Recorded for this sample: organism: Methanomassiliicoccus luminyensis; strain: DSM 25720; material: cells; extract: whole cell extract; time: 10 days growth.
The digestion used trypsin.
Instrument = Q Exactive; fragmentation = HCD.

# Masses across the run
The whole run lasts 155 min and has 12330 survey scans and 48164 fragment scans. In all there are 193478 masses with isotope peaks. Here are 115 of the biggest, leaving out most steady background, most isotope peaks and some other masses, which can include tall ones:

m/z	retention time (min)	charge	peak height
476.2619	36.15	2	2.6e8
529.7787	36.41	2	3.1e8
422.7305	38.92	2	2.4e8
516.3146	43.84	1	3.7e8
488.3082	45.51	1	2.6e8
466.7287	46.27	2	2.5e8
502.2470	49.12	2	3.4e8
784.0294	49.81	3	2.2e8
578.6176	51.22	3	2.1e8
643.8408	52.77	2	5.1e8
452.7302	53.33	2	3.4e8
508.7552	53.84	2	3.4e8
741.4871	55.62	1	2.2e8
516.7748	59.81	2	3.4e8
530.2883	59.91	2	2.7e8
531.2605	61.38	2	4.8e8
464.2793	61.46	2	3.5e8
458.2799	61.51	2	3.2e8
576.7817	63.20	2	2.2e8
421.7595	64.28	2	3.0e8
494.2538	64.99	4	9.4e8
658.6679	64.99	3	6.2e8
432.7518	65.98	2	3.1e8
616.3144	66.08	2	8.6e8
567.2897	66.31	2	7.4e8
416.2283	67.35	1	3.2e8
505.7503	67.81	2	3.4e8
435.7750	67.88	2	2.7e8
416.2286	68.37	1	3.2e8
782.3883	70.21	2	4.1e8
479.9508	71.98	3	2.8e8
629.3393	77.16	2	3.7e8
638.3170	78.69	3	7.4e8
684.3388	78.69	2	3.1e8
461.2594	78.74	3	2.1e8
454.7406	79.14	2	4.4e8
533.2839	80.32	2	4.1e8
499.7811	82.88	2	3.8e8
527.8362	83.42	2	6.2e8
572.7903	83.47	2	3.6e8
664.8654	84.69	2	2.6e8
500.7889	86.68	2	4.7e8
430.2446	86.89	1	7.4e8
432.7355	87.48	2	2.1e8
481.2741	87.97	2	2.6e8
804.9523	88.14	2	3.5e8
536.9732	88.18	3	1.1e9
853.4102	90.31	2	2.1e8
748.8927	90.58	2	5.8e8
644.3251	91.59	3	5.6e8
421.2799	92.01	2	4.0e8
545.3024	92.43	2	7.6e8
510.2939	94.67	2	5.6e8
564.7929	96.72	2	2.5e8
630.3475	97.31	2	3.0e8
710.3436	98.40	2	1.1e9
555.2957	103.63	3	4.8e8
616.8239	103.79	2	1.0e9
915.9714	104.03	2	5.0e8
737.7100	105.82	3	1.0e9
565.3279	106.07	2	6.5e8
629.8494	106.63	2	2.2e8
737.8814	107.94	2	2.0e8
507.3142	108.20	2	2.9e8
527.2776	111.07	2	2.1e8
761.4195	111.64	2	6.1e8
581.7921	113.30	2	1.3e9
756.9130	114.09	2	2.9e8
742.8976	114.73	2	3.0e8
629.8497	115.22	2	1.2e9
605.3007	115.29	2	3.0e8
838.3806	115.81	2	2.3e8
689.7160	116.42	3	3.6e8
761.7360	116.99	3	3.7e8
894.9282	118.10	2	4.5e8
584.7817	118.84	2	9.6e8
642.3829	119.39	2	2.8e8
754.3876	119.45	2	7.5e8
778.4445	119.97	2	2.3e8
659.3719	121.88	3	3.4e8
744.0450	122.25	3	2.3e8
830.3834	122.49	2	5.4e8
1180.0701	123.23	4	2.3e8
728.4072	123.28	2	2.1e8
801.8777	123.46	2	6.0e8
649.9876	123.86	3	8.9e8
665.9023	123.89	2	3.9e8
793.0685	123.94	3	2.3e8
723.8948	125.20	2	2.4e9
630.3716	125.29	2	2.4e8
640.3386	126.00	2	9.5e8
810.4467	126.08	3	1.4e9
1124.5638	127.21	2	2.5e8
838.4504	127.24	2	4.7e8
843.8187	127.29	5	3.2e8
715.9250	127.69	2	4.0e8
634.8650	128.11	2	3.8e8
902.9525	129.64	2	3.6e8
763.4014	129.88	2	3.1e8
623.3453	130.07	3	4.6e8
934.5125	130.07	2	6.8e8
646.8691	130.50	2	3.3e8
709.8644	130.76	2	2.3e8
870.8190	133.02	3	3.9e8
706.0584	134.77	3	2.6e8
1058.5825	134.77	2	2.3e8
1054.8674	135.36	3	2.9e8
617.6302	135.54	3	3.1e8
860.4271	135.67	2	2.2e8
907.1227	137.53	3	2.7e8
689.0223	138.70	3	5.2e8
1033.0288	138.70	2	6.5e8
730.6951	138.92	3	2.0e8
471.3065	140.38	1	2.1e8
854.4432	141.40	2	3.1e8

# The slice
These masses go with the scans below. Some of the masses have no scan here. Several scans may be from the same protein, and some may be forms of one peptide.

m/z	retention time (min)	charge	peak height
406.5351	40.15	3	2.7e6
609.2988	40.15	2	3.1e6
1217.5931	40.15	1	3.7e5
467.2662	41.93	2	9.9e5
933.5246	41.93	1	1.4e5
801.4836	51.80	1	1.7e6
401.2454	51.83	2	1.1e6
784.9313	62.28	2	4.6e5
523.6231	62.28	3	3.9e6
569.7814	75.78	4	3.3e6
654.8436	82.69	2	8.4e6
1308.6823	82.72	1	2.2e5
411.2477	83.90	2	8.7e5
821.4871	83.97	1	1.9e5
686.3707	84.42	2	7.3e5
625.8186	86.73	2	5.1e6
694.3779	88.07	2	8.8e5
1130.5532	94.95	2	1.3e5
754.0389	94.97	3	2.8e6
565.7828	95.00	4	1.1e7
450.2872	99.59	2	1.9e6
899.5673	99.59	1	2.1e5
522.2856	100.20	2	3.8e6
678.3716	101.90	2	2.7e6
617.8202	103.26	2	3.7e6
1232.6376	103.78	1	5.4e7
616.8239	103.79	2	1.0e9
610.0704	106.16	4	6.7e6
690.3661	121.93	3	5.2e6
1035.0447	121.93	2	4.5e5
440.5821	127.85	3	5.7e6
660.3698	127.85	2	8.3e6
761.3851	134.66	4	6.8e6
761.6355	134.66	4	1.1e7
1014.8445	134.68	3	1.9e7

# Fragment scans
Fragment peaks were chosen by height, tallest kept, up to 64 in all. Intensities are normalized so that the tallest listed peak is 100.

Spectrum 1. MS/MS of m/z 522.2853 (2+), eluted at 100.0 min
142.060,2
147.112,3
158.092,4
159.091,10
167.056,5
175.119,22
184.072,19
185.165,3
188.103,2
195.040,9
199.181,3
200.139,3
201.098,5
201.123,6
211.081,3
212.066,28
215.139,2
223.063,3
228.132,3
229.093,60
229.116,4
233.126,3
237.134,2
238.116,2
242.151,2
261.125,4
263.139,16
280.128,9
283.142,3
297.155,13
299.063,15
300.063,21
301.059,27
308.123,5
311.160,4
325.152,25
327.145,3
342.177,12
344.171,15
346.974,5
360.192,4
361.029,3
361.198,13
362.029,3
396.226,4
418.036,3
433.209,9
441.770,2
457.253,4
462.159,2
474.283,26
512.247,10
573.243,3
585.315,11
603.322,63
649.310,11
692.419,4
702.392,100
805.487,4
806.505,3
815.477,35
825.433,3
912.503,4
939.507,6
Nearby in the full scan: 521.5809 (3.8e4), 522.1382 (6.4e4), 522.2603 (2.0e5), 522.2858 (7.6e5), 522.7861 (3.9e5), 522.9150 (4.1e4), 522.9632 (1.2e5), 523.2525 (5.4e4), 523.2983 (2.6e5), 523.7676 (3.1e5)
Fragment assignments:
ion	m/z
y1	175.119
y2	361.198
y3	474.283
y4	603.322
y5	702.392
y6	815.477
b2	229.093
b3	342.177
y1-NH3	158.092
y2-NH3	344.171
y3-NH3	457.253
y4-H2O	585.315
b2-H2O	211.081
b2-NH3	212.066
b3-NH3	325.152
a2	201.098
int(NI-CO)	200.139
int(VE-CO)	201.123
int(NI)	228.132
int(VE)	229.116
immonium W	159.091
Putative IDs:
  NNIVEIWR (confidence 0.99)
Source protein: glycine--tRNA ligase (MMALV_10920, M9SBZ9, Methanomethylophilus alvi)

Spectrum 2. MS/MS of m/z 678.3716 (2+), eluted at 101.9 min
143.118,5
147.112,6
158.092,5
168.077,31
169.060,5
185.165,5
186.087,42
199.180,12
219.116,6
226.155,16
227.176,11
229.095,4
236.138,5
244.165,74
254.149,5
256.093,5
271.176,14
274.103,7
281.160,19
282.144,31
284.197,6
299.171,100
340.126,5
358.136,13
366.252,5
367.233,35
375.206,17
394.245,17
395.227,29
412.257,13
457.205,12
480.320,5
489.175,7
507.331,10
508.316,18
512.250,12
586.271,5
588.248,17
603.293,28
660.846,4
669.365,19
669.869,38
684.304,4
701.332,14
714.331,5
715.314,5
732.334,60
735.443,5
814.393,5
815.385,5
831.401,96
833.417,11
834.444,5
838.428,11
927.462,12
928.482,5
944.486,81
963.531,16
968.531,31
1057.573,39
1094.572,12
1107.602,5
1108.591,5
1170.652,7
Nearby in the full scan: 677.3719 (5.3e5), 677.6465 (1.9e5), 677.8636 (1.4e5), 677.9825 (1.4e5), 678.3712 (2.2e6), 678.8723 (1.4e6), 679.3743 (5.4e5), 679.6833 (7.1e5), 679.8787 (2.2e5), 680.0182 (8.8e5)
Fragment assignments:
ion	m/z
y1	147.112
y2	244.165
y3	375.206
y5	603.293
y6	732.334
y7	831.401
y8	944.486
y9	1057.573
y10	1170.652
b2	186.087
b3	299.171
b4	412.257
y2-H2O	226.155
y5-NH3	586.271
y6-NH3	715.314
y8-NH3	927.462
b2-H2O	168.077
b2-NH3	169.060
b3-H2O	281.160
b3-NH3	282.144
b4-H2O	394.245
b4-NH3	395.227
b5-H2O	507.331
b5-NH3	508.316
b7-H2O	735.443
b9-H2O	963.531
b10-H2O	1094.572
a2	158.092
a3	271.176
precursor-H2O++	669.365
int(LL-CO)	199.180
int(LL)	227.176
int(NN)	229.095
int(GLL)	284.197
int(ENN-H2O)	340.126
int(ENN)	358.136
int(VENN)	457.205
int(ENNM)	489.175
Putative IDs:
  QGLLLVENNMPK (confidence 0.99)
Source protein: Signal recognition particle 19 kDa protein (srp19, R9T564, Methanomassiliicoccus intestinalis)

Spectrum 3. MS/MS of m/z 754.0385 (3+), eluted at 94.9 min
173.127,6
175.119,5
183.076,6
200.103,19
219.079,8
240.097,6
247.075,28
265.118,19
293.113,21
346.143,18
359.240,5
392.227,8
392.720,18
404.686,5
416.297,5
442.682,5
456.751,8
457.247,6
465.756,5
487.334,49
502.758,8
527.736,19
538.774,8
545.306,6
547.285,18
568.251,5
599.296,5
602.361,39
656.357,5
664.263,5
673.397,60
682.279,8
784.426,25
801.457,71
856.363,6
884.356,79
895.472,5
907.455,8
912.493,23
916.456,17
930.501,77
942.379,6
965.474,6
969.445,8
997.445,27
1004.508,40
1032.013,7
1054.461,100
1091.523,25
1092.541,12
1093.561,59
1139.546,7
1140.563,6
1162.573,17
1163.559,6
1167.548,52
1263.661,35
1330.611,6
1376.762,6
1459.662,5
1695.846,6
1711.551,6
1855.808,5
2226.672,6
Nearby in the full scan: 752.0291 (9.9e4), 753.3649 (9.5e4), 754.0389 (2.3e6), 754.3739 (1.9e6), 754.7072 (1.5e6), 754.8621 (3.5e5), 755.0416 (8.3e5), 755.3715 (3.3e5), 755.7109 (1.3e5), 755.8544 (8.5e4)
Fragment assignments:
ion	m/z
y3	416.297
y4	487.334
y5	602.361
y6	673.397
y7	801.457
y8	930.501
y8++	465.756
y9	1093.561
y9++	547.285
b2	200.103
b10	1054.461
b10++	527.736
b11	1167.548
b12	1330.611
b13	1459.662
y7-NH3	784.426
y7-H2O++	392.227
y7-NH3++	392.720
y8-H2O	912.493
y8-H2O++	456.751
y9-NH3++	538.774
b2-NH3	183.076
a11	1139.546
int(YE-CO)	265.118
int(YE)	293.113
Putative IDs:
  AQSEHDAMIALYEQADALRK (confidence 0.90)
Source protein: Putative phosphoserine phosphatase (MMINT_10960, R9T618, Methanomassiliicoccus intestinalis)

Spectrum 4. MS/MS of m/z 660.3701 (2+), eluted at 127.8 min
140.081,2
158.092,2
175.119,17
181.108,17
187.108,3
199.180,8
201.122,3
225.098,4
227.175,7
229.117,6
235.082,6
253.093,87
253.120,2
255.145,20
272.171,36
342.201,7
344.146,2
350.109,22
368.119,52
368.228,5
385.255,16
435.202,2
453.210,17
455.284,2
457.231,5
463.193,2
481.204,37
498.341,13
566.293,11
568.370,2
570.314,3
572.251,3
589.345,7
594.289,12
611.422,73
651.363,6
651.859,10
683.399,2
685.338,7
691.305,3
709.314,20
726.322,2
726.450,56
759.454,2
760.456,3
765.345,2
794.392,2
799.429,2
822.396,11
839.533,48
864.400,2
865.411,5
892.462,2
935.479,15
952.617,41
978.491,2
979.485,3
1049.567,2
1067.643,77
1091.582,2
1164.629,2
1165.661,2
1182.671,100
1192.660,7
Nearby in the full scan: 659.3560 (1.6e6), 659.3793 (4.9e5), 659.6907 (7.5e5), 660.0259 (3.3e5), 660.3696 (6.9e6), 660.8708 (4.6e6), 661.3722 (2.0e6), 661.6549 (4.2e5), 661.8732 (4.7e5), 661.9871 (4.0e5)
Fragment assignments:
ion	m/z
y1	175.119
y2	272.171
y3	385.255
y4	498.341
y5	611.422
y6	726.450
y7	839.533
y8	952.617
y9	1067.643
y10	1182.671
b2	253.093
b3	368.119
b4	481.204
b5	594.289
b6	709.314
b7	822.396
b8	935.479
y1-NH3	158.092
y2-NH3	255.145
y3-NH3	368.228
b2-H2O	235.082
b3-H2O	350.109
b4-H2O	463.193
b6-H2O	691.305
a2	225.098
a4	453.210
a5	566.293
precursor-H2O++	651.363
precursor-NH3++	651.859
int(LI-CO)	199.180
int(DL-CO)	201.122
int(LI)	227.175
int(DL)	229.117
int(DLI)	342.201
int(DDL)	344.146
int(LIDL)	455.284
int(DDLI)	457.231
Putative IDs:
  HDDLIDLIIPR (confidence 0.99)
Source protein: Gamma-glutamyl phosphate reductase (proA, R9T7Z3, Methanomassiliicoccus intestinalis)

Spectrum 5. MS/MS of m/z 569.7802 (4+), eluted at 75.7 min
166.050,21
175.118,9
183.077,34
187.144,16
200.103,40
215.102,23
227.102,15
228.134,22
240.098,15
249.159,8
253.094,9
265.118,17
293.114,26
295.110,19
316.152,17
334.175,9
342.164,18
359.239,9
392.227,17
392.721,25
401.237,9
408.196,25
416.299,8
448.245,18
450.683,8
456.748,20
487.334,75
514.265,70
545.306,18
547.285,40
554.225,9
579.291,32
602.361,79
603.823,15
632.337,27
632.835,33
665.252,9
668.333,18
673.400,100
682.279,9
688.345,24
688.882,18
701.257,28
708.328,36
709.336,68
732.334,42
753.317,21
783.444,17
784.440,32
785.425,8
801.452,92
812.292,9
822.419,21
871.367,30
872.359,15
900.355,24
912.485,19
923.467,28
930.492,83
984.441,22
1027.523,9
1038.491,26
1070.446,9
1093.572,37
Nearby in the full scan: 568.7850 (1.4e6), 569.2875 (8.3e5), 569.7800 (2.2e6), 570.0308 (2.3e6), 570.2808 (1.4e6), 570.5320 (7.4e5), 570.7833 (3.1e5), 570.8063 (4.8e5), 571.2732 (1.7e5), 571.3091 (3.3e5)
Against scan 3, the neutral mass is about 16.00 Da heavier. Recurring here: that scan's y3, y4, y5, y6, y7, y8, y9 and y9++. Shifted by that mass: that scan's b10 to 1070.446.
Fragment assignments:
ion	m/z
y3	416.299
y4	487.334
y5	602.361
y6	673.400
y7	801.452
y7++	401.237
y8	930.492
y9	1093.572
y9++	547.285
y10++	603.823
b2	200.103
b10	1070.446
y7-H2O	783.444
y7-NH3	784.440
y7-H2O++	392.227
y7-NH3++	392.721
y8-H2O	912.485
y8-H2O++	456.748
b2-NH3	183.077
int(HD)	253.094
int(YE-CO)	265.118
int(YE)	293.114
Putative IDs:
  AQSEHDAM(ox)IALYEQADALRK (confidence 0.90)
Source protein: Putative phosphoserine phosphatase (MMINT_10960, R9T618, Methanomassiliicoccus intestinalis)

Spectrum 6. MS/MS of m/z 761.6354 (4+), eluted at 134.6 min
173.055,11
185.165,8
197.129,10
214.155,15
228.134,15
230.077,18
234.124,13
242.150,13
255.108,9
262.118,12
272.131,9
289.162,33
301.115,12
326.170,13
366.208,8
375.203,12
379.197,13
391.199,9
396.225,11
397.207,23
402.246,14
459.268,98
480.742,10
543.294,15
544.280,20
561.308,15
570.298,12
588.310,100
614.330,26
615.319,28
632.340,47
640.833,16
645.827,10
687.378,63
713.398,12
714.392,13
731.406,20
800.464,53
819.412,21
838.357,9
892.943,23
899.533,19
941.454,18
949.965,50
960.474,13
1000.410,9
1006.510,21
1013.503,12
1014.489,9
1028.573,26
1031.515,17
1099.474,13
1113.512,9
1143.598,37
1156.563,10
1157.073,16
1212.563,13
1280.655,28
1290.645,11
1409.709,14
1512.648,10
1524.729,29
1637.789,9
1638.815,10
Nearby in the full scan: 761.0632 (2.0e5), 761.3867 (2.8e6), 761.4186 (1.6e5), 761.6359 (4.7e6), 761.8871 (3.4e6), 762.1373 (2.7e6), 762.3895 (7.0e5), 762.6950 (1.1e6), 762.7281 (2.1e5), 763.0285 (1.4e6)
Fragment assignments:
ion	m/z
y3	289.162
y4	402.246
y5	459.268
y6	588.310
y7	687.378
y8	800.464
y9	899.533
y10	1028.573
y11	1143.598
y12	1280.655
y12++	640.833
y13	1409.709
y14	1524.729
y15++	819.412
y16++	892.943
y17++	949.965
y18++	1006.510
y22++	1156.563
b2	242.150
b5	561.308
b6	632.340
b7	731.406
b10	960.474
b11	1031.515
y6-H2O	570.298
b3-NH3	326.170
b4-H2O	396.225
b4-NH3	397.207
b5-H2O	543.294
b5-NH3	544.280
b6-H2O	614.330
b6-NH3	615.319
b7-H2O	713.398
b11-H2O	1013.503
b11-NH3	1014.489
b18-H2O++	941.454
b21-NH3++	1113.512
a2	214.155
int(GD)	173.055
int(IN)	228.134
int(GDG)	230.077
int(NF-CO)	234.124
int(NF)	262.118
int(GDGA)	301.115
int(INF)	375.203
int(TAFA)	391.199
y22++ iso1	1157.073
Putative IDs:
  QITAFAVGDGAINFIDEHDEVLVEGIGGR at M+1 (confidence 0.99)
Source protein: Small ribosomal subunit protein uS12 (rps12, M9SHK4, Methanomethylophilus alvi)

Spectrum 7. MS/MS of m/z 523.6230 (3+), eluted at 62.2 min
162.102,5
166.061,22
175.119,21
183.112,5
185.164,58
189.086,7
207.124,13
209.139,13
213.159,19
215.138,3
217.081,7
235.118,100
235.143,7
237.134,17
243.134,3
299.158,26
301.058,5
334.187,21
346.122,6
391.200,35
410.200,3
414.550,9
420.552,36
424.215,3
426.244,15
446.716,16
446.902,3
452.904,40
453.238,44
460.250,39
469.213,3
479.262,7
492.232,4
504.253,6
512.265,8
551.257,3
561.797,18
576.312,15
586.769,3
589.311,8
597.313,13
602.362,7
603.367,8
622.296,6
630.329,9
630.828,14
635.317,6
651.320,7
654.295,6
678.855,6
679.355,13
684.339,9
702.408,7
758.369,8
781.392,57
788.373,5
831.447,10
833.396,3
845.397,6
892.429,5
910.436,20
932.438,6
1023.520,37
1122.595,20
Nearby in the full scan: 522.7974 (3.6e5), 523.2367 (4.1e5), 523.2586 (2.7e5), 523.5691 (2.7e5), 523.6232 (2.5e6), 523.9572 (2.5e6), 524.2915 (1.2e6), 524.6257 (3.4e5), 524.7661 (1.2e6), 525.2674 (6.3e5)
Fragment assignments:
ion	m/z
y1	175.119
y4	460.250
y5	597.313
y5++	299.158
y6	684.339
y7	781.392
y7++	391.200
y8	910.436
y9	1023.520
y9++	512.265
y10	1122.595
y10++	561.797
y11++	630.329
y11+++	420.552
y12++	678.855
y12+++	452.904
b2	213.159
y8-H2O	892.429
y8-H2O++	446.716
a2	185.164
int(PH-CO)	207.124
int(HV-CO)	209.139
int(IE-CO)	215.138
int(PH)	235.118
int(HV)	237.134
int(IE)	243.134
int(VPH)	334.187
int(HVIE)	479.262
int(PHVIE)	576.312
y12+++ iso1	453.238
y11++ iso1	630.828
Putative IDs:
  IVPHVIEPSHGLDR (confidence 0.99)
Source protein: glycine--tRNA ligase (MMALV_10920, M9SBZ9, Methanomethylophilus alvi)

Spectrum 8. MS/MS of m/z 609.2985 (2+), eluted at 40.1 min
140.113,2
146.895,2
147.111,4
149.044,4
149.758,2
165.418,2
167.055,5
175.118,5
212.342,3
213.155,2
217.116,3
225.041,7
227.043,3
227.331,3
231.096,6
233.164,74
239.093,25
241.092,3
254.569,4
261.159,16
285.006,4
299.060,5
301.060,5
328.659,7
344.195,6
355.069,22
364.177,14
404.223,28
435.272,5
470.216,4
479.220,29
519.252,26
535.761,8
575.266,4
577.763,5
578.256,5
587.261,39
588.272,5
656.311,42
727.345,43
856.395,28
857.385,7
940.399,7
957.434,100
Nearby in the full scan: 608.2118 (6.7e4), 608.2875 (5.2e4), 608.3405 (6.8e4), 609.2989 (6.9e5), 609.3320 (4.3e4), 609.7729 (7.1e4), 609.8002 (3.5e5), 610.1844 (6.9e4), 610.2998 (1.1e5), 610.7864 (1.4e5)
Fragment assignments:
ion	m/z
y1	175.118
y3	404.223
y4	519.252
y5	656.311
y5++	328.659
y6	727.345
y6++	364.177
y7	856.395
y8	957.434
y8++	479.220
y9++	535.761
b2	261.159
y8-NH3	940.399
y8-H2O++	470.216
b3-H2O	344.195
a2	233.164
int(TE)	231.096
Putative IDs:
  FITEAHDQTR (confidence 0.99)
Source protein: Isoleucine--tRNA ligase (ileS, R9T7E6, Methanomassiliicoccus intestinalis)

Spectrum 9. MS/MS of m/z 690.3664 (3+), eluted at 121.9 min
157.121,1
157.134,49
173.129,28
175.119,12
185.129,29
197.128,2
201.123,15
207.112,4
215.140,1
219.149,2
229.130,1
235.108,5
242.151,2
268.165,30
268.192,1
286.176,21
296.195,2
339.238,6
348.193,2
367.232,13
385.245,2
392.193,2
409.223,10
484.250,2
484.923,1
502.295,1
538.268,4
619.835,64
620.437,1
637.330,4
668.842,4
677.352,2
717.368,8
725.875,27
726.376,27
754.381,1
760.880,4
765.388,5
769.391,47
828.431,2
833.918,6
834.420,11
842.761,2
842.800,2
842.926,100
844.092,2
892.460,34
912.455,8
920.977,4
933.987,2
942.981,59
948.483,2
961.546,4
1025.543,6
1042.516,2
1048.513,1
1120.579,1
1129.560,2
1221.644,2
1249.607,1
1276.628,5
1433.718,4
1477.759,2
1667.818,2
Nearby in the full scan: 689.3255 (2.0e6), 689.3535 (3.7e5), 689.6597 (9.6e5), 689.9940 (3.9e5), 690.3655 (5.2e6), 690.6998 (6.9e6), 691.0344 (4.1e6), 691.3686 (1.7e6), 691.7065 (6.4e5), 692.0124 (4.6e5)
Fragment assignments:
ion	m/z
y1	175.119
y3	409.223
y5	637.330
y6	765.388
y7	912.455
y8	1025.543
y10++	619.835
y11++	677.352
y12++	725.875
y13++	769.391
y14++	842.926
y15++	892.460
y16++	942.981
b2	185.129
b3	286.176
b4	385.245
y2-NH3	229.130
y3-NH3	392.193
y10-NH3	1221.644
y11-NH3++	668.842
y12-NH3	1433.718
y12-NH3++	717.368
y13-NH3++	760.880
y14-NH3	1667.818
y14-H2O++	833.918
y14-NH3++	834.420
b3-H2O	268.165
b4-H2O	367.232
a2	157.134
int(TV-CO)	173.129
int(IT-H2O)	197.128
int(TV)	201.123
int(FS-CO)	207.112
int(IT)	215.140
int(FS)	235.108
int(TVF)	348.193
y12++ iso1	726.376
Putative IDs:
  AITVFSPDGRLFQVEYAR (confidence 0.99)
Source protein: Proteasome subunit alpha (psmA, Q97BZ8, Thermoplasma volcanium)

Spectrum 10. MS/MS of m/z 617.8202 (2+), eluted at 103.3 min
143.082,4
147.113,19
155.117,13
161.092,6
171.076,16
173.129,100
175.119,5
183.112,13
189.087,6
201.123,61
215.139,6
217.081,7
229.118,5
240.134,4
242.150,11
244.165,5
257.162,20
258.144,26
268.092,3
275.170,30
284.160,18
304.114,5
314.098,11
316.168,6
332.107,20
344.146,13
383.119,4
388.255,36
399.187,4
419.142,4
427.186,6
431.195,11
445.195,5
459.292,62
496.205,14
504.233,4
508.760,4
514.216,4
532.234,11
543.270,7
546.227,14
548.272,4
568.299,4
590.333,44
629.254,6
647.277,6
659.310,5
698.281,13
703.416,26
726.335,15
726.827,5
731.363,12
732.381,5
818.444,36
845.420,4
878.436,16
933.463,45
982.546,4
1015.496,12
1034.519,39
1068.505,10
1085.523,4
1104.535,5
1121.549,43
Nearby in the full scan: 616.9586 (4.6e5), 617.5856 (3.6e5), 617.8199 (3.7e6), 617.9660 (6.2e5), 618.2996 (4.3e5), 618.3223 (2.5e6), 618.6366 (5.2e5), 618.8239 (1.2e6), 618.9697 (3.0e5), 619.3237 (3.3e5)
Fragment assignments:
ion	m/z
y1	147.113
y2	275.170
y3	388.255
y4	459.292
y5	590.333
y6	703.416
y7	818.444
y8	933.463
y9	1034.519
y10	1121.549
b2	201.123
y2-H2O	257.162
y2-NH3	258.144
y9-H2O++	508.760
b2-H2O	183.112
b3-H2O	284.160
b4-H2O	399.187
b5-H2O	514.216
a2	173.129
int(ST-CO)	161.092
int(ST-H2O)	171.076
int(ST)	189.087
int(TD)	217.081
int(DL)	229.118
int(LQ)	242.150
int(STD)	304.114
int(TDD-H2O)	314.098
int(LMA)	316.168
int(TDD)	332.107
int(DDL)	344.146
int(STDD)	419.142
int(DLMA)	431.195
int(TDDL)	445.195
Putative IDs:
  LSTDDLMALQK (confidence 0.99)
Source protein: Putative phosphoserine phosphatase (MMINT_10960, R9T618, Methanomassiliicoccus intestinalis)

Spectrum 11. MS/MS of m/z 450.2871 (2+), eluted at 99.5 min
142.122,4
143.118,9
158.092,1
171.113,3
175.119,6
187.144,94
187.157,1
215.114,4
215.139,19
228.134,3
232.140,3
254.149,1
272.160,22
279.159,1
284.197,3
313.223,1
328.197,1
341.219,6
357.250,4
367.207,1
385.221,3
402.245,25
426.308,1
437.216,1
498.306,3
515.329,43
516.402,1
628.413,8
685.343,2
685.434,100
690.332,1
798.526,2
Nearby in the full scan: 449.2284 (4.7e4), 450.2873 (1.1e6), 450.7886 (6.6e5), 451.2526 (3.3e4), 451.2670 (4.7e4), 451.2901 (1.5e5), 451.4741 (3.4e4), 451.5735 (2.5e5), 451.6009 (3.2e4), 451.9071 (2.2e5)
Fragment assignments:
ion	m/z
y1	175.119
y2	232.140
y4	402.245
y5	515.329
y6	628.413
y7	685.434
y8	798.526
b2	215.139
b3	272.160
y1-NH3	158.092
y2-NH3	215.114
y3-NH3	328.197
y4-NH3	385.221
y5-NH3	498.306
b3-H2O	254.149
a2	187.144
int(LG-CO)	143.118
int(LG)	171.113
int(GIG)	228.134
int(LGI)	284.197
int(GIIG)	341.219
Putative IDs:
  TLGIIGIGR (confidence 0.99)
Source protein: D-3-phosphoglycerate dehydrogenase (MMINT_01880, R9T4B5, Methanomassiliicoccus intestinalis)

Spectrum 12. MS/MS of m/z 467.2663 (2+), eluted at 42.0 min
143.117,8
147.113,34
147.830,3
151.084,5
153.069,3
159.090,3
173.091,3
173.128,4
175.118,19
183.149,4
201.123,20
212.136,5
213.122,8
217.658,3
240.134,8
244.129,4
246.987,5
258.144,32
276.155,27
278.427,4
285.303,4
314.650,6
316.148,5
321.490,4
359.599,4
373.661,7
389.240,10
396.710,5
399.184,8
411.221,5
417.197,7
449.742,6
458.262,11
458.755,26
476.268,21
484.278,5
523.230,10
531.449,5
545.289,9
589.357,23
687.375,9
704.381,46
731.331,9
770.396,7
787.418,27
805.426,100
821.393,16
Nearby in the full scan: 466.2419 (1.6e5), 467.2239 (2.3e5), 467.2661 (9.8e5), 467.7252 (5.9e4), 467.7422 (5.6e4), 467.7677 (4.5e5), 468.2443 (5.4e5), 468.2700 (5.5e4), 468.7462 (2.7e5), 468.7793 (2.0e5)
Fragment assignments:
ion	m/z
y1	147.113
y2	276.155
y3	389.240
y4	476.268
y5	589.357
y6	704.381
y7	805.426
b4	458.262
b5	545.289
b7	787.418
y2-H2O	258.144
b2-H2O	212.136
b2-NH3	213.122
b7-NH3	770.396
precursor-NH3++	458.755
int(LS-CO)	173.128
int(LS)	201.123
int(DLS)	316.148
int(TDLS)	417.197
Putative IDs:
  KTDLSLEK (confidence 0.99)
Source protein: Helicase HerA central domain-containing protein (MMINT_18550, R9T883, Methanomassiliicoccus intestinalis)

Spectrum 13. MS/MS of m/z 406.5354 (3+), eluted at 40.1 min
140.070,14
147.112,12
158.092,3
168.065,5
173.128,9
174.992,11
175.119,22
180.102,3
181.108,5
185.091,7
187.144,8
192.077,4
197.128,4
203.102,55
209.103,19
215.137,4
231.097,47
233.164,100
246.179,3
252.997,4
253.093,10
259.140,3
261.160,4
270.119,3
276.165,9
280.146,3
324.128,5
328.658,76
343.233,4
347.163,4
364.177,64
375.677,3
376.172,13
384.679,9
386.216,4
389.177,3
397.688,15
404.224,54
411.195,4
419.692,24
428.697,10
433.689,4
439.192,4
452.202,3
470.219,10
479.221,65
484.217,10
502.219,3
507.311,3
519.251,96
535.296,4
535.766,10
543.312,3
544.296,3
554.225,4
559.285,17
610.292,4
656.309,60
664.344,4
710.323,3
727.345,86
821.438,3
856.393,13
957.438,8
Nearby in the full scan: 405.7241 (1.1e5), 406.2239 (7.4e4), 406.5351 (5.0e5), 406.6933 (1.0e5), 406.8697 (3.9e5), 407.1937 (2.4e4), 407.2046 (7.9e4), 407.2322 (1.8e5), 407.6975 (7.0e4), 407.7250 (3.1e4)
Same neutral mass as scan 8, in a different charge state and at about the same time. The peaks in common include that scan's y5, y5++, y6, y6++, y7, y8, y8++ and y9++.
Fragment assignments:
ion	m/z
y1	175.119
y2	276.165
y3	404.224
y4	519.251
y5	656.309
y5++	328.658
y6	727.345
y6++	364.177
y7	856.393
y7++	428.697
y8	957.438
y8++	479.221
y9++	535.766
b2	261.160
y1-NH3	158.092
y2-NH3	259.140
y3-H2O	386.216
y4-NH3	502.219
y6-NH3	710.323
y7-H2O++	419.692
y8-H2O++	470.219
a2	233.164
int(AH-CO)	181.108
int(IT-CO)	187.144
int(IT-H2O)	197.128
int(TE-CO)	203.102
int(AH)	209.103
int(IT)	215.137
int(TE)	231.097
int(HD)	253.093
int(AHD)	324.128
int(TEAH)	439.192
Putative IDs:
  FITEAHDQTR (confidence 0.99)
Source protein: Isoleucine--tRNA ligase (ileS, R9T7E6, Methanomassiliicoccus intestinalis)

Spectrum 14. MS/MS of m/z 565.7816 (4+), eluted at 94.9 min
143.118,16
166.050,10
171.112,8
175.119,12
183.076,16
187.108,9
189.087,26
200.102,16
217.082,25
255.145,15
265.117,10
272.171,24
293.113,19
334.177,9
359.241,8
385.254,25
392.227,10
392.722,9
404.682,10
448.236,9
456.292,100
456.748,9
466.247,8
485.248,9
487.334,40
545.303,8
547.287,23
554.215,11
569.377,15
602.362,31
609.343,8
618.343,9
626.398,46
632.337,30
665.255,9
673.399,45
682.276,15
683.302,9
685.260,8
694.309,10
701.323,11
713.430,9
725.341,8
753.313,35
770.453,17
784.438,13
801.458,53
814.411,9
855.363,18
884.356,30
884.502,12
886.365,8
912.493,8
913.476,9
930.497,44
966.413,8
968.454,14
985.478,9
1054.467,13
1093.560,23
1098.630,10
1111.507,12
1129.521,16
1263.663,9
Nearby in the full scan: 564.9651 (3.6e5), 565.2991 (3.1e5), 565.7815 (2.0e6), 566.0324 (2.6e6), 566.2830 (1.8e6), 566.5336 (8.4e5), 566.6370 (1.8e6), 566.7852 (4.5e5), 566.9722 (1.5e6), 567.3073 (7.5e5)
Same neutral mass as scan 3, in a different charge state and at about the same time. Shared peaks include scan 3's b10, y4, y5, y6, y7, y8, y9 and y9++.
Fragment assignments:
ion	m/z
y4	487.334
y5	602.362
y6	673.399
y7	801.458
y8	930.497
y9	1093.560
y9++	547.287
b2	200.102
b10	1054.467
y7-NH3	784.438
y7-H2O++	392.227
y7-NH3++	392.722
y8-H2O	912.493
y8-NH3	913.476
y8-H2O++	456.748
b2-NH3	183.076
Putative IDs:
  AQSEHDAMIALYEQADALRK (confidence 0.90)
Source protein: Putative phosphoserine phosphatase (MMINT_10960, R9T618, Methanomassiliicoccus intestinalis)

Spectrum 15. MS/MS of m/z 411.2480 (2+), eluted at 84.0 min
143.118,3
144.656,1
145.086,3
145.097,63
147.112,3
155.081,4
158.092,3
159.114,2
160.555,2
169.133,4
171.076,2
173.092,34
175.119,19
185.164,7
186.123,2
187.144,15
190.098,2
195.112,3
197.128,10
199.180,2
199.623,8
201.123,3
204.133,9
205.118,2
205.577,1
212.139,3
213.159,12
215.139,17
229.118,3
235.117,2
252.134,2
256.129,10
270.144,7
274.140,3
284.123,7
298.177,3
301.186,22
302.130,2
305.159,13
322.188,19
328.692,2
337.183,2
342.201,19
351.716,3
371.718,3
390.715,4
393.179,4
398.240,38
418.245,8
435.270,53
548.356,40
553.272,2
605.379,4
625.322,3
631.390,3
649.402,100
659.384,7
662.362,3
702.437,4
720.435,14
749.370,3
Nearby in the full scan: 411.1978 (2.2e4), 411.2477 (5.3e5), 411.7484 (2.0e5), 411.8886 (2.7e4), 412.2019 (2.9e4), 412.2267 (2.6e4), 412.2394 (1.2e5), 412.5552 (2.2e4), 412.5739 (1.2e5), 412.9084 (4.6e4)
Fragment assignments:
ion	m/z
y1	175.119
y2	322.188
y3	435.270
y4	548.356
y5	649.402
y6	720.435
b2	173.092
b3	274.140
y1-NH3	158.092
y2-NH3	305.159
y3-NH3	418.245
y5-H2O	631.390
y6-H2O	702.437
y6-H2O++	351.716
b2-H2O	155.081
b3-H2O	256.129
a2	145.097
int(TL-CO)	187.144
int(TL-H2O)	197.128
int(TL)	215.139
Putative IDs:
  TATLLFR (confidence 0.99)
Source protein: TATA-box-binding protein (tbp, R9TBV6, Methanomassiliicoccus intestinalis)

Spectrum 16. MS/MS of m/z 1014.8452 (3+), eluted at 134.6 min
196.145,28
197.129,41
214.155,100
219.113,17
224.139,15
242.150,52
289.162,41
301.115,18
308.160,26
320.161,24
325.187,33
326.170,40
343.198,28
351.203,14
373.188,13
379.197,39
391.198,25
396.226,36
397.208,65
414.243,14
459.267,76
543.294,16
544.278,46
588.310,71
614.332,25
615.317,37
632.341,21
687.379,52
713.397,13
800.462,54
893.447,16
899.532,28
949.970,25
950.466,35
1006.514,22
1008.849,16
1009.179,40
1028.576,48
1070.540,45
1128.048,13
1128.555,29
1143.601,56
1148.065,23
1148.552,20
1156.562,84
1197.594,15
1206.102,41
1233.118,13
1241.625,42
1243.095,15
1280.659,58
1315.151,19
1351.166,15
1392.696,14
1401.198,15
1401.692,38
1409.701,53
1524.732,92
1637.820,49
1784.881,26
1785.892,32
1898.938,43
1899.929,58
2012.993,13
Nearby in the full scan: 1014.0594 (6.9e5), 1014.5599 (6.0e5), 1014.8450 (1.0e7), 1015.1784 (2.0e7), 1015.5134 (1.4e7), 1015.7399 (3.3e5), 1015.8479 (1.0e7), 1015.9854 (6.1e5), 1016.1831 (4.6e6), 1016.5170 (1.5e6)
Fragment assignments:
ion	m/z
y3	289.162
y5	459.267
y6	588.310
y7	687.379
y8	800.462
y9	899.532
y10	1028.576
y11	1143.601
y12	1280.659
y13	1409.701
y14	1524.732
y15	1637.820
y16	1784.881
y17	1898.938
y17++	949.970
y18++	1006.514
y20++	1070.540
y21++	1128.048
y22++	1156.562
y23++	1206.102
y24++	1241.625
y25++	1315.151
y27++	1401.198
b2	242.150
b3	343.198
b6	632.341
b18	1899.929
b18++	950.466
y23-NH3++	1197.594
b2-H2O	224.139
b3-H2O	325.187
b3-NH3	326.170
b4-H2O	396.226
b4-NH3	397.208
b5-H2O	543.294
b5-NH3	544.278
b6-H2O	614.332
b6-NH3	615.317
b7-H2O	713.397
a2	214.155
precursor-H2O+++	1008.849
precursor-NH3+++	1009.179
int(AF)	219.113
int(GDGA)	301.115
int(TAF)	320.161
int(TAFA)	391.198
y21++ iso1	1128.555
y27++ iso1	1401.692
y16 iso1	1785.892
Putative IDs:
  QITAFAVGDGAINFIDEHDEVLVEGIGGR (confidence 0.99)
Source protein: Small ribosomal subunit protein uS12 (rps12, M9SHK4, Methanomethylophilus alvi)

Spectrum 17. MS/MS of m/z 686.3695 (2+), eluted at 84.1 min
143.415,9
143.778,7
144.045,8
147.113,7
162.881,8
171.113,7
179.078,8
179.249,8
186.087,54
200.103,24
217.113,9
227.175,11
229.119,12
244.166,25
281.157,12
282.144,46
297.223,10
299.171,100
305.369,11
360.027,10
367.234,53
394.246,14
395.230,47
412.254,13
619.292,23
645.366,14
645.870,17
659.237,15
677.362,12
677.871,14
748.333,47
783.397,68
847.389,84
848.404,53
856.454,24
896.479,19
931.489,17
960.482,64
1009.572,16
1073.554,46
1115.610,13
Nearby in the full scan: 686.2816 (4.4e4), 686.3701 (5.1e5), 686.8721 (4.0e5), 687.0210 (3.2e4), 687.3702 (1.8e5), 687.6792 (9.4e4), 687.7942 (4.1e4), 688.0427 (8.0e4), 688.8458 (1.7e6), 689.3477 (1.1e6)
Against scan 2, the neutral mass is about 16.00 Da heavier. The peaks in common include that scan's b2, b3, b4, y1 and y2. Moved by the same mass: that scan's y5 to 619.292, y6 to 748.333, y7 to 847.389, y8 to 960.482, y9 to 1073.554.
Fragment assignments:
ion	m/z
y1	147.113
y2	244.166
y5	619.292
y6	748.333
y7	847.389
y8	960.482
y9	1073.554
b2	186.087
b3	299.171
b4	412.254
y7-CH4SO	783.397
y8-CH4SO	896.479
y9-CH4SO	1009.572
b3-H2O	281.157
b3-NH3	282.144
b4-H2O	394.246
b4-NH3	395.230
precursor-H2O++	677.362
int(GL)	171.113
int(LL)	227.175
int(VE)	229.119
Putative IDs:
  QGLLLVENNM(ox)PK (confidence 0.99)
Source protein: Signal recognition particle 19 kDa protein (srp19, R9T564, Methanomassiliicoccus intestinalis)

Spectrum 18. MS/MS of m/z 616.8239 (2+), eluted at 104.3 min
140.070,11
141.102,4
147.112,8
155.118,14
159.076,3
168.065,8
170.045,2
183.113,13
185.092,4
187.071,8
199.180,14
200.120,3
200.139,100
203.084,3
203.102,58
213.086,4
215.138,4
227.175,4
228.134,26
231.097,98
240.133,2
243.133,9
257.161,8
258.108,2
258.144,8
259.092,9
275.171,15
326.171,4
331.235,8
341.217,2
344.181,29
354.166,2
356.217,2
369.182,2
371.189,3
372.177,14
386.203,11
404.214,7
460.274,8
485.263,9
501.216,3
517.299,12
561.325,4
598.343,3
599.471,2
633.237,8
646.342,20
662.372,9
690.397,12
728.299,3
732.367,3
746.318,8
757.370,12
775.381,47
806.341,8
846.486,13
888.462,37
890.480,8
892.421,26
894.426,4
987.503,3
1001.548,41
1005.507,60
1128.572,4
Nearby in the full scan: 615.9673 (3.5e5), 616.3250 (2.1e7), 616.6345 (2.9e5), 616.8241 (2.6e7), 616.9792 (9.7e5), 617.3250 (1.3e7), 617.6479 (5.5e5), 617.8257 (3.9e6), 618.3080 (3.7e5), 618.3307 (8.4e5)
Fragment assignments:
ion	m/z
y1	147.112
y2	275.171
y3	404.214
y4	517.299
y5	646.342
y6	775.381
y7	888.462
y8	1001.548
b2	231.097
b3	344.181
y2-H2O	257.161
y2-NH3	258.144
y3-H2O	386.203
y6-H2O	757.370
b2-H2O	213.086
b3-H2O	326.171
a2	203.102
int(LL-CO)	199.180
int(EL-CO)	215.138
int(LL)	227.175
int(EL)	243.133
int(EQ)	258.108
int(EE)	259.092
int(LEE-H2O)	354.166
int(ELL)	356.217
int(LEQ)	371.189
int(LEE)	372.177
int(ELLE)	485.263
int(EELE)	501.216
Putative IDs:
  TELLEELEQK at M+1 (confidence 0.99)
Source protein: Putative phosphoserine phosphatase (MMINT_10960, R9T618, Methanomassiliicoccus intestinalis)

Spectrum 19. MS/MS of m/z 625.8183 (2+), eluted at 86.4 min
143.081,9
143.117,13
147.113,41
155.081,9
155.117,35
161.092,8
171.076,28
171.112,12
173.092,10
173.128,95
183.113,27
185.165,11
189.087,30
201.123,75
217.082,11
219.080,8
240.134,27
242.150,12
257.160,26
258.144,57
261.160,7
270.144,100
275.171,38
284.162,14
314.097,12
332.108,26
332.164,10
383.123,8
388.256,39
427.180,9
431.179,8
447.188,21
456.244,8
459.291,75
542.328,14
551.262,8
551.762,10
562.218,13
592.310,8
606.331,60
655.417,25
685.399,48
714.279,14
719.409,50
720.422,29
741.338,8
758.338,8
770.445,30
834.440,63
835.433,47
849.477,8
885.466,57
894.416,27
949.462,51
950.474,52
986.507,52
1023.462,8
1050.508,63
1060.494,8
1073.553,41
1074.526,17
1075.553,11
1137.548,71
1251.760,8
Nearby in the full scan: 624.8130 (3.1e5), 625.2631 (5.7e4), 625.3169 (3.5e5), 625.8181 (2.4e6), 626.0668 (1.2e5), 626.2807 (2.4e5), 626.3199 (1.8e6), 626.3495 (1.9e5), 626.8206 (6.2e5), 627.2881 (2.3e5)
Compared with scan 10, this peptide measures about 16.00 Da heavier. Shared peaks include that scan's b2, y1, y2, y3 and y4. Shifted by that mass: scan 10's y5 to 606.331, y6 to 719.409, y7 to 834.440, y8 to 949.462, y9 to 1050.508.
Fragment assignments:
ion	m/z
y1	147.113
y2	275.171
y3	388.256
y4	459.291
y5	606.331
y6	719.409
y7	834.440
y8	949.462
y9	1050.508
y10	1137.548
b2	201.123
y2-H2O	257.160
y2-NH3	258.144
y5-CH4SO	542.328
y6-CH4SO	655.417
y7-CH4SO	770.445
y8-CH4SO	885.466
y10-CH4SO	1073.553
b2-H2O	183.113
b3-H2O	284.162
a2	173.128
int(ST-CO)	161.092
int(ST-H2O)	171.076
int(ST)	189.087
int(TD)	217.082
int(M(ox)A)	219.080
int(LQ)	242.150
int(TDD-H2O)	314.097
int(TDD)	332.108
int(LM(ox)A)	332.164
int(DLM(ox)A)	447.188
Putative IDs:
  LSTDDLM(ox)ALQK (confidence 0.99)
Source protein: Putative phosphoserine phosphatase (MMINT_10960, R9T618, Methanomassiliicoccus intestinalis)

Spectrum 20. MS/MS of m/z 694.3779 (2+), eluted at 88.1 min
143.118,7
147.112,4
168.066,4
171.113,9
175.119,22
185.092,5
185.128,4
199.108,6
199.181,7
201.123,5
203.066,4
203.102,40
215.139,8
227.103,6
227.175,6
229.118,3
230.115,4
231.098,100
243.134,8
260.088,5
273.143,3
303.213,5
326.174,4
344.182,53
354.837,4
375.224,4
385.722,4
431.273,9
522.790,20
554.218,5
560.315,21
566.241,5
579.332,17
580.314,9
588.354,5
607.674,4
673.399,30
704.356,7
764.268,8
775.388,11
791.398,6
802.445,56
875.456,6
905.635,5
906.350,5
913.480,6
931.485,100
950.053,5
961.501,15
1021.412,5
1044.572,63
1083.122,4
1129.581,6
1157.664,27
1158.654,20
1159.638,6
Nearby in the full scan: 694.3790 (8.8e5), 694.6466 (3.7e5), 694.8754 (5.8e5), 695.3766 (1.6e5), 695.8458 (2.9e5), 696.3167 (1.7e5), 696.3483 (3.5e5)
Fragment assignments:
ion	m/z
y1	175.119
y2	303.213
y3	431.273
y4	560.315
y5	673.399
y6	802.445
y7	931.485
y8	1044.572
y8++	522.790
y9++	579.332
b2	231.098
b3	344.182
y7-H2O	913.480
b3-H2O	326.174
a2	203.102
int(LL-CO)	199.181
int(EL-CO)	215.139
int(LL)	227.175
int(EL)	243.134
Putative IDs:
  TELLEELEQKR (confidence 0.99)
Source protein: Putative phosphoserine phosphatase (MMINT_10960, R9T618, Methanomassiliicoccus intestinalis)

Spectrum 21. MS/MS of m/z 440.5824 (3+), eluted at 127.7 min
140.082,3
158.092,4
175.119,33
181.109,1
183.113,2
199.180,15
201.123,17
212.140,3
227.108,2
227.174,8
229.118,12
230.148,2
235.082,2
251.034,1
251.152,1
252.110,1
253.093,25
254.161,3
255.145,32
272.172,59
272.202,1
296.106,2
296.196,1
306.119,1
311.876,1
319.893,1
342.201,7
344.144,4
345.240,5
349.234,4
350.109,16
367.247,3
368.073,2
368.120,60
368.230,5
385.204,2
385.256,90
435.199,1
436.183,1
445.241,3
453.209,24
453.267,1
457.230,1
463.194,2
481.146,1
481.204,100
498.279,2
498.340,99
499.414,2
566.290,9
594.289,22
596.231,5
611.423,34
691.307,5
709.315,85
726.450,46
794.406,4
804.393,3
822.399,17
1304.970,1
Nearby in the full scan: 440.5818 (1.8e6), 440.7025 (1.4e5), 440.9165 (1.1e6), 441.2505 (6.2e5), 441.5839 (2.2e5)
Same neutral mass as scan 4, in a different charge state and at about the same time. Shared peaks include that scan's b6, b7, y1, y2, y3, y4, y5 and y6.
Fragment assignments:
ion	m/z
y1	175.119
y2	272.172
y3	385.256
y4	498.340
y5	611.423
y6	726.450
b2	253.093
b3	368.120
b4	481.204
b5	594.289
b6	709.315
b7	822.399
y1-NH3	158.092
y2-H2O	254.161
y2-NH3	255.145
y3-H2O	367.247
y3-NH3	368.230
b2-H2O	235.082
b3-H2O	350.109
b4-H2O	463.194
b6-H2O	691.307
b7-H2O	804.393
a4	453.209
a5	566.290
a7	794.406
int(LI-CO)	199.180
int(DL-CO)	201.123
int(LI)	227.174
int(DL)	229.118
int(DLI)	342.201
int(DDL)	344.144
int(DDLI)	457.230
Putative IDs:
  HDDLIDLIIPR (confidence 0.99)
Source protein: Gamma-glutamyl phosphate reductase (proA, R9T7Z3, Methanomassiliicoccus intestinalis)

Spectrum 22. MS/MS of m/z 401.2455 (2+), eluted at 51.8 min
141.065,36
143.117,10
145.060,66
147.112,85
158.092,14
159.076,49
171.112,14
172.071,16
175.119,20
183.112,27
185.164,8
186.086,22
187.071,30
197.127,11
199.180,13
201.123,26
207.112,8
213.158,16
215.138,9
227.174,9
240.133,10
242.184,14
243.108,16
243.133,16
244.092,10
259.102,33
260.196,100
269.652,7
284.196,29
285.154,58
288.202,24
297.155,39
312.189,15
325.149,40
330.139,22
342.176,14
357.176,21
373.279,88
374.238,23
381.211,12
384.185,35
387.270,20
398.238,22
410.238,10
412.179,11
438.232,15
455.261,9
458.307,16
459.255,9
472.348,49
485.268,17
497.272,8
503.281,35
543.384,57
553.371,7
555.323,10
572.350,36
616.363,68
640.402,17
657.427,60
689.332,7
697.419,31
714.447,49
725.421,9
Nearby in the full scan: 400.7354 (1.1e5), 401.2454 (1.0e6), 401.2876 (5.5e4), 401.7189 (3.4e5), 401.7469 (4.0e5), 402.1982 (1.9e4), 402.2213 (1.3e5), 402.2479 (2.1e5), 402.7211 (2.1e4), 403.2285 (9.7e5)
Fragment assignments:
ion	m/z
y1	147.112
y2	260.196
y3	373.279
y4	472.348
y5	543.384
y6	657.427
y7	714.447
b2	145.060
b3	259.102
b4	330.139
y2-H2O	242.184
y6-NH3	640.402
y7-NH3	697.419
b5-NH3	412.179
int(GNA)	243.108
int(AVL)	284.196
int(NAV)	285.154
int(GNAV)	342.176
int(NAVL)	398.238
Putative IDs:
  SGNAVLLK (confidence 0.98)
Source protein: Gamma-glutamyl phosphate reductase (proA, R9T7Z3, Methanomassiliicoccus intestinalis)

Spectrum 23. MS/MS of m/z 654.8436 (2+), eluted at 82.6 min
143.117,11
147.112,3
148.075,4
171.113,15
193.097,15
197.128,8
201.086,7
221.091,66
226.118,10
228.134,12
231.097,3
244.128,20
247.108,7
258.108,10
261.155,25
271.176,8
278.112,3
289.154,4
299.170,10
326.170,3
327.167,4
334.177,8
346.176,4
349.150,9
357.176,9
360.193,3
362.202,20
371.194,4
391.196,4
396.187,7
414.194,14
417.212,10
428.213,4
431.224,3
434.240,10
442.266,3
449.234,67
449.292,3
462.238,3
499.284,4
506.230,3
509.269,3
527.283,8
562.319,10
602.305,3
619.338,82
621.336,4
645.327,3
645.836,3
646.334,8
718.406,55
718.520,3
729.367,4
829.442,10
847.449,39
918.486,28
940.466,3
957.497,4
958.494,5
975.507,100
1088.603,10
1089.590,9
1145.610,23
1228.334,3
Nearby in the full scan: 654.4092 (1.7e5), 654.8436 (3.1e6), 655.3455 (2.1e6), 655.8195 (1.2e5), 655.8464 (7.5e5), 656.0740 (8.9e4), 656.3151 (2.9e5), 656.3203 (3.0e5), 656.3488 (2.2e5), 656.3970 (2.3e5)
Fragment assignments:
ion	m/z
y1	147.112
y2	261.155
y3	362.202
y4	449.234
y5	562.319
y6	619.338
y7	718.406
y8	847.449
y9	918.486
y10	975.507
y12	1145.610
b2	221.091
b3	334.177
b4	391.196
y2-NH3	244.128
y4-H2O	431.224
y8-H2O	829.442
y10-H2O	957.497
a2	193.097
precursor-H2O++	645.836
precursor-NH3++	646.334
int(GL-CO)	143.117
int(GL)	171.113
int(AE)	201.086
int(GLG)	228.134
int(GAE)	258.108
int(GLGA)	299.170
int(GAEV)	357.176
int(LGAE)	371.194
Putative IDs:
  YGLGAEVGISTNK (confidence 0.99)
Source protein: Gamma-glutamyl phosphate reductase (proA, R9T7Z3, Methanomassiliicoccus intestinalis)

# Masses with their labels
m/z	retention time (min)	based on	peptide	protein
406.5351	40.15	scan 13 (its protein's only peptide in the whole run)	FITEAHDQTR	ileS (rests on one peptide)
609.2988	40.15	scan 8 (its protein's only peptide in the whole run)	FITEAHDQTR	ileS (rests on one peptide)
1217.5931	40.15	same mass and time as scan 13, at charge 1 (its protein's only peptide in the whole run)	FITEAHDQTR	ileS (rests on one peptide)
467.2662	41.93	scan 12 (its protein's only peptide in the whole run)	KTDLSLEK	Helicase HerA central domain-containing protein (R9T883) (rests on one peptide)
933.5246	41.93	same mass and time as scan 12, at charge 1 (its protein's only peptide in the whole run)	KTDLSLEK	Helicase HerA central domain-containing protein (R9T883) (rests on one peptide)
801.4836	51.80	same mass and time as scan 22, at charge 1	SGNAVLLK	proA
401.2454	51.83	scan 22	SGNAVLLK	proA
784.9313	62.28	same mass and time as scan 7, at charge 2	IVPHVIEPSHGLDR	glycine--tRNA ligase (M9SBZ9)
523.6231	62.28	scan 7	IVPHVIEPSHGLDR	glycine--tRNA ligase (M9SBZ9)
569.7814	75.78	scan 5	AQSEHDAM(ox)IALYEQADALRK	Putative phosphoserine phosphatase (R9T618)
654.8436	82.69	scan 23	YGLGAEVGISTNK	proA
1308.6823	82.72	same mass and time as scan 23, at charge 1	YGLGAEVGISTNK	proA
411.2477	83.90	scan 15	TATLLFR	tbp
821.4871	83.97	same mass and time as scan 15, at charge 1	TATLLFR	tbp
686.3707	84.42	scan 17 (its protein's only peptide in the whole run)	QGLLLVENNM(ox)PK	srp19 (rests on one peptide)
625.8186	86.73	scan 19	LSTDDLM(ox)ALQK	Putative phosphoserine phosphatase (R9T618)
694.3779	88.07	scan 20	TELLEELEQKR	Putative phosphoserine phosphatase (R9T618)
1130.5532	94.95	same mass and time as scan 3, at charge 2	AQSEHDAMIALYEQADALRK	Putative phosphoserine phosphatase (R9T618)
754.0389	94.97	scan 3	AQSEHDAMIALYEQADALRK	Putative phosphoserine phosphatase (R9T618)
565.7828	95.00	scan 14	AQSEHDAMIALYEQADALRK	Putative phosphoserine phosphatase (R9T618)
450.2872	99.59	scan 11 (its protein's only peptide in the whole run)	TLGIIGIGR	D-3-phosphoglycerate dehydrogenase (R9T4B5) (rests on one peptide)
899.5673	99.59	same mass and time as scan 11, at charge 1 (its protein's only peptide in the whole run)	TLGIIGIGR	D-3-phosphoglycerate dehydrogenase (R9T4B5) (rests on one peptide)
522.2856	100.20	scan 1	NNIVEIWR	glycine--tRNA ligase (M9SBZ9)
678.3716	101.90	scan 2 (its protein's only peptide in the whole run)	QGLLLVENNMPK	srp19 (rests on one peptide)
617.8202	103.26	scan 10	LSTDDLMALQK	Putative phosphoserine phosphatase (R9T618)
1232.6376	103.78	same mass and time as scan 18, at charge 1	TELLEELEQK at M+1	Putative phosphoserine phosphatase (R9T618)
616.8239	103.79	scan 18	TELLEELEQK at M+1	Putative phosphoserine phosphatase (R9T618)
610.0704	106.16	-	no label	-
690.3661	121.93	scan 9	AITVFSPDGRLFQVEYAR	psmA
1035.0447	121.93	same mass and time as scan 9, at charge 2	AITVFSPDGRLFQVEYAR	psmA
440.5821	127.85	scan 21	HDDLIDLIIPR	proA
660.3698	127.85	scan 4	HDDLIDLIIPR	proA
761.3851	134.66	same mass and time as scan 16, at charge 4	QITAFAVGDGAINFIDEHDEVLVEGIGGR	rps12
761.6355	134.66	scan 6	QITAFAVGDGAINFIDEHDEVLVEGIGGR at M+1	rps12
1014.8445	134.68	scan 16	QITAFAVGDGAINFIDEHDEVLVEGIGGR	rps12

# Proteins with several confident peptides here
- Scans 1 and 7: 2 peptides of glycine--tRNA ligase (MMALV_10920, M9SBZ9, Methanomethylophilus alvi). These scans cover residues 43-50 and 421-434 of its 568 residues.
- Scans 3, 5, 10, 14, 18, 19 and 20: 4 peptides of Putative phosphoserine phosphatase (MMINT_10960, R9T618, Methanomassiliicoccus intestinalis). These scans cover residues 2-12, 184-203 and 276-286 of its 290 residues.
- Scans 4, 21, 22 and 23: 3 peptides of Gamma-glutamyl phosphate reductase (proA, R9T7Z3, Methanomassiliicoccus intestinalis). These scans cover residues 138-145, 191-201 and 374-386 of its 429 residues.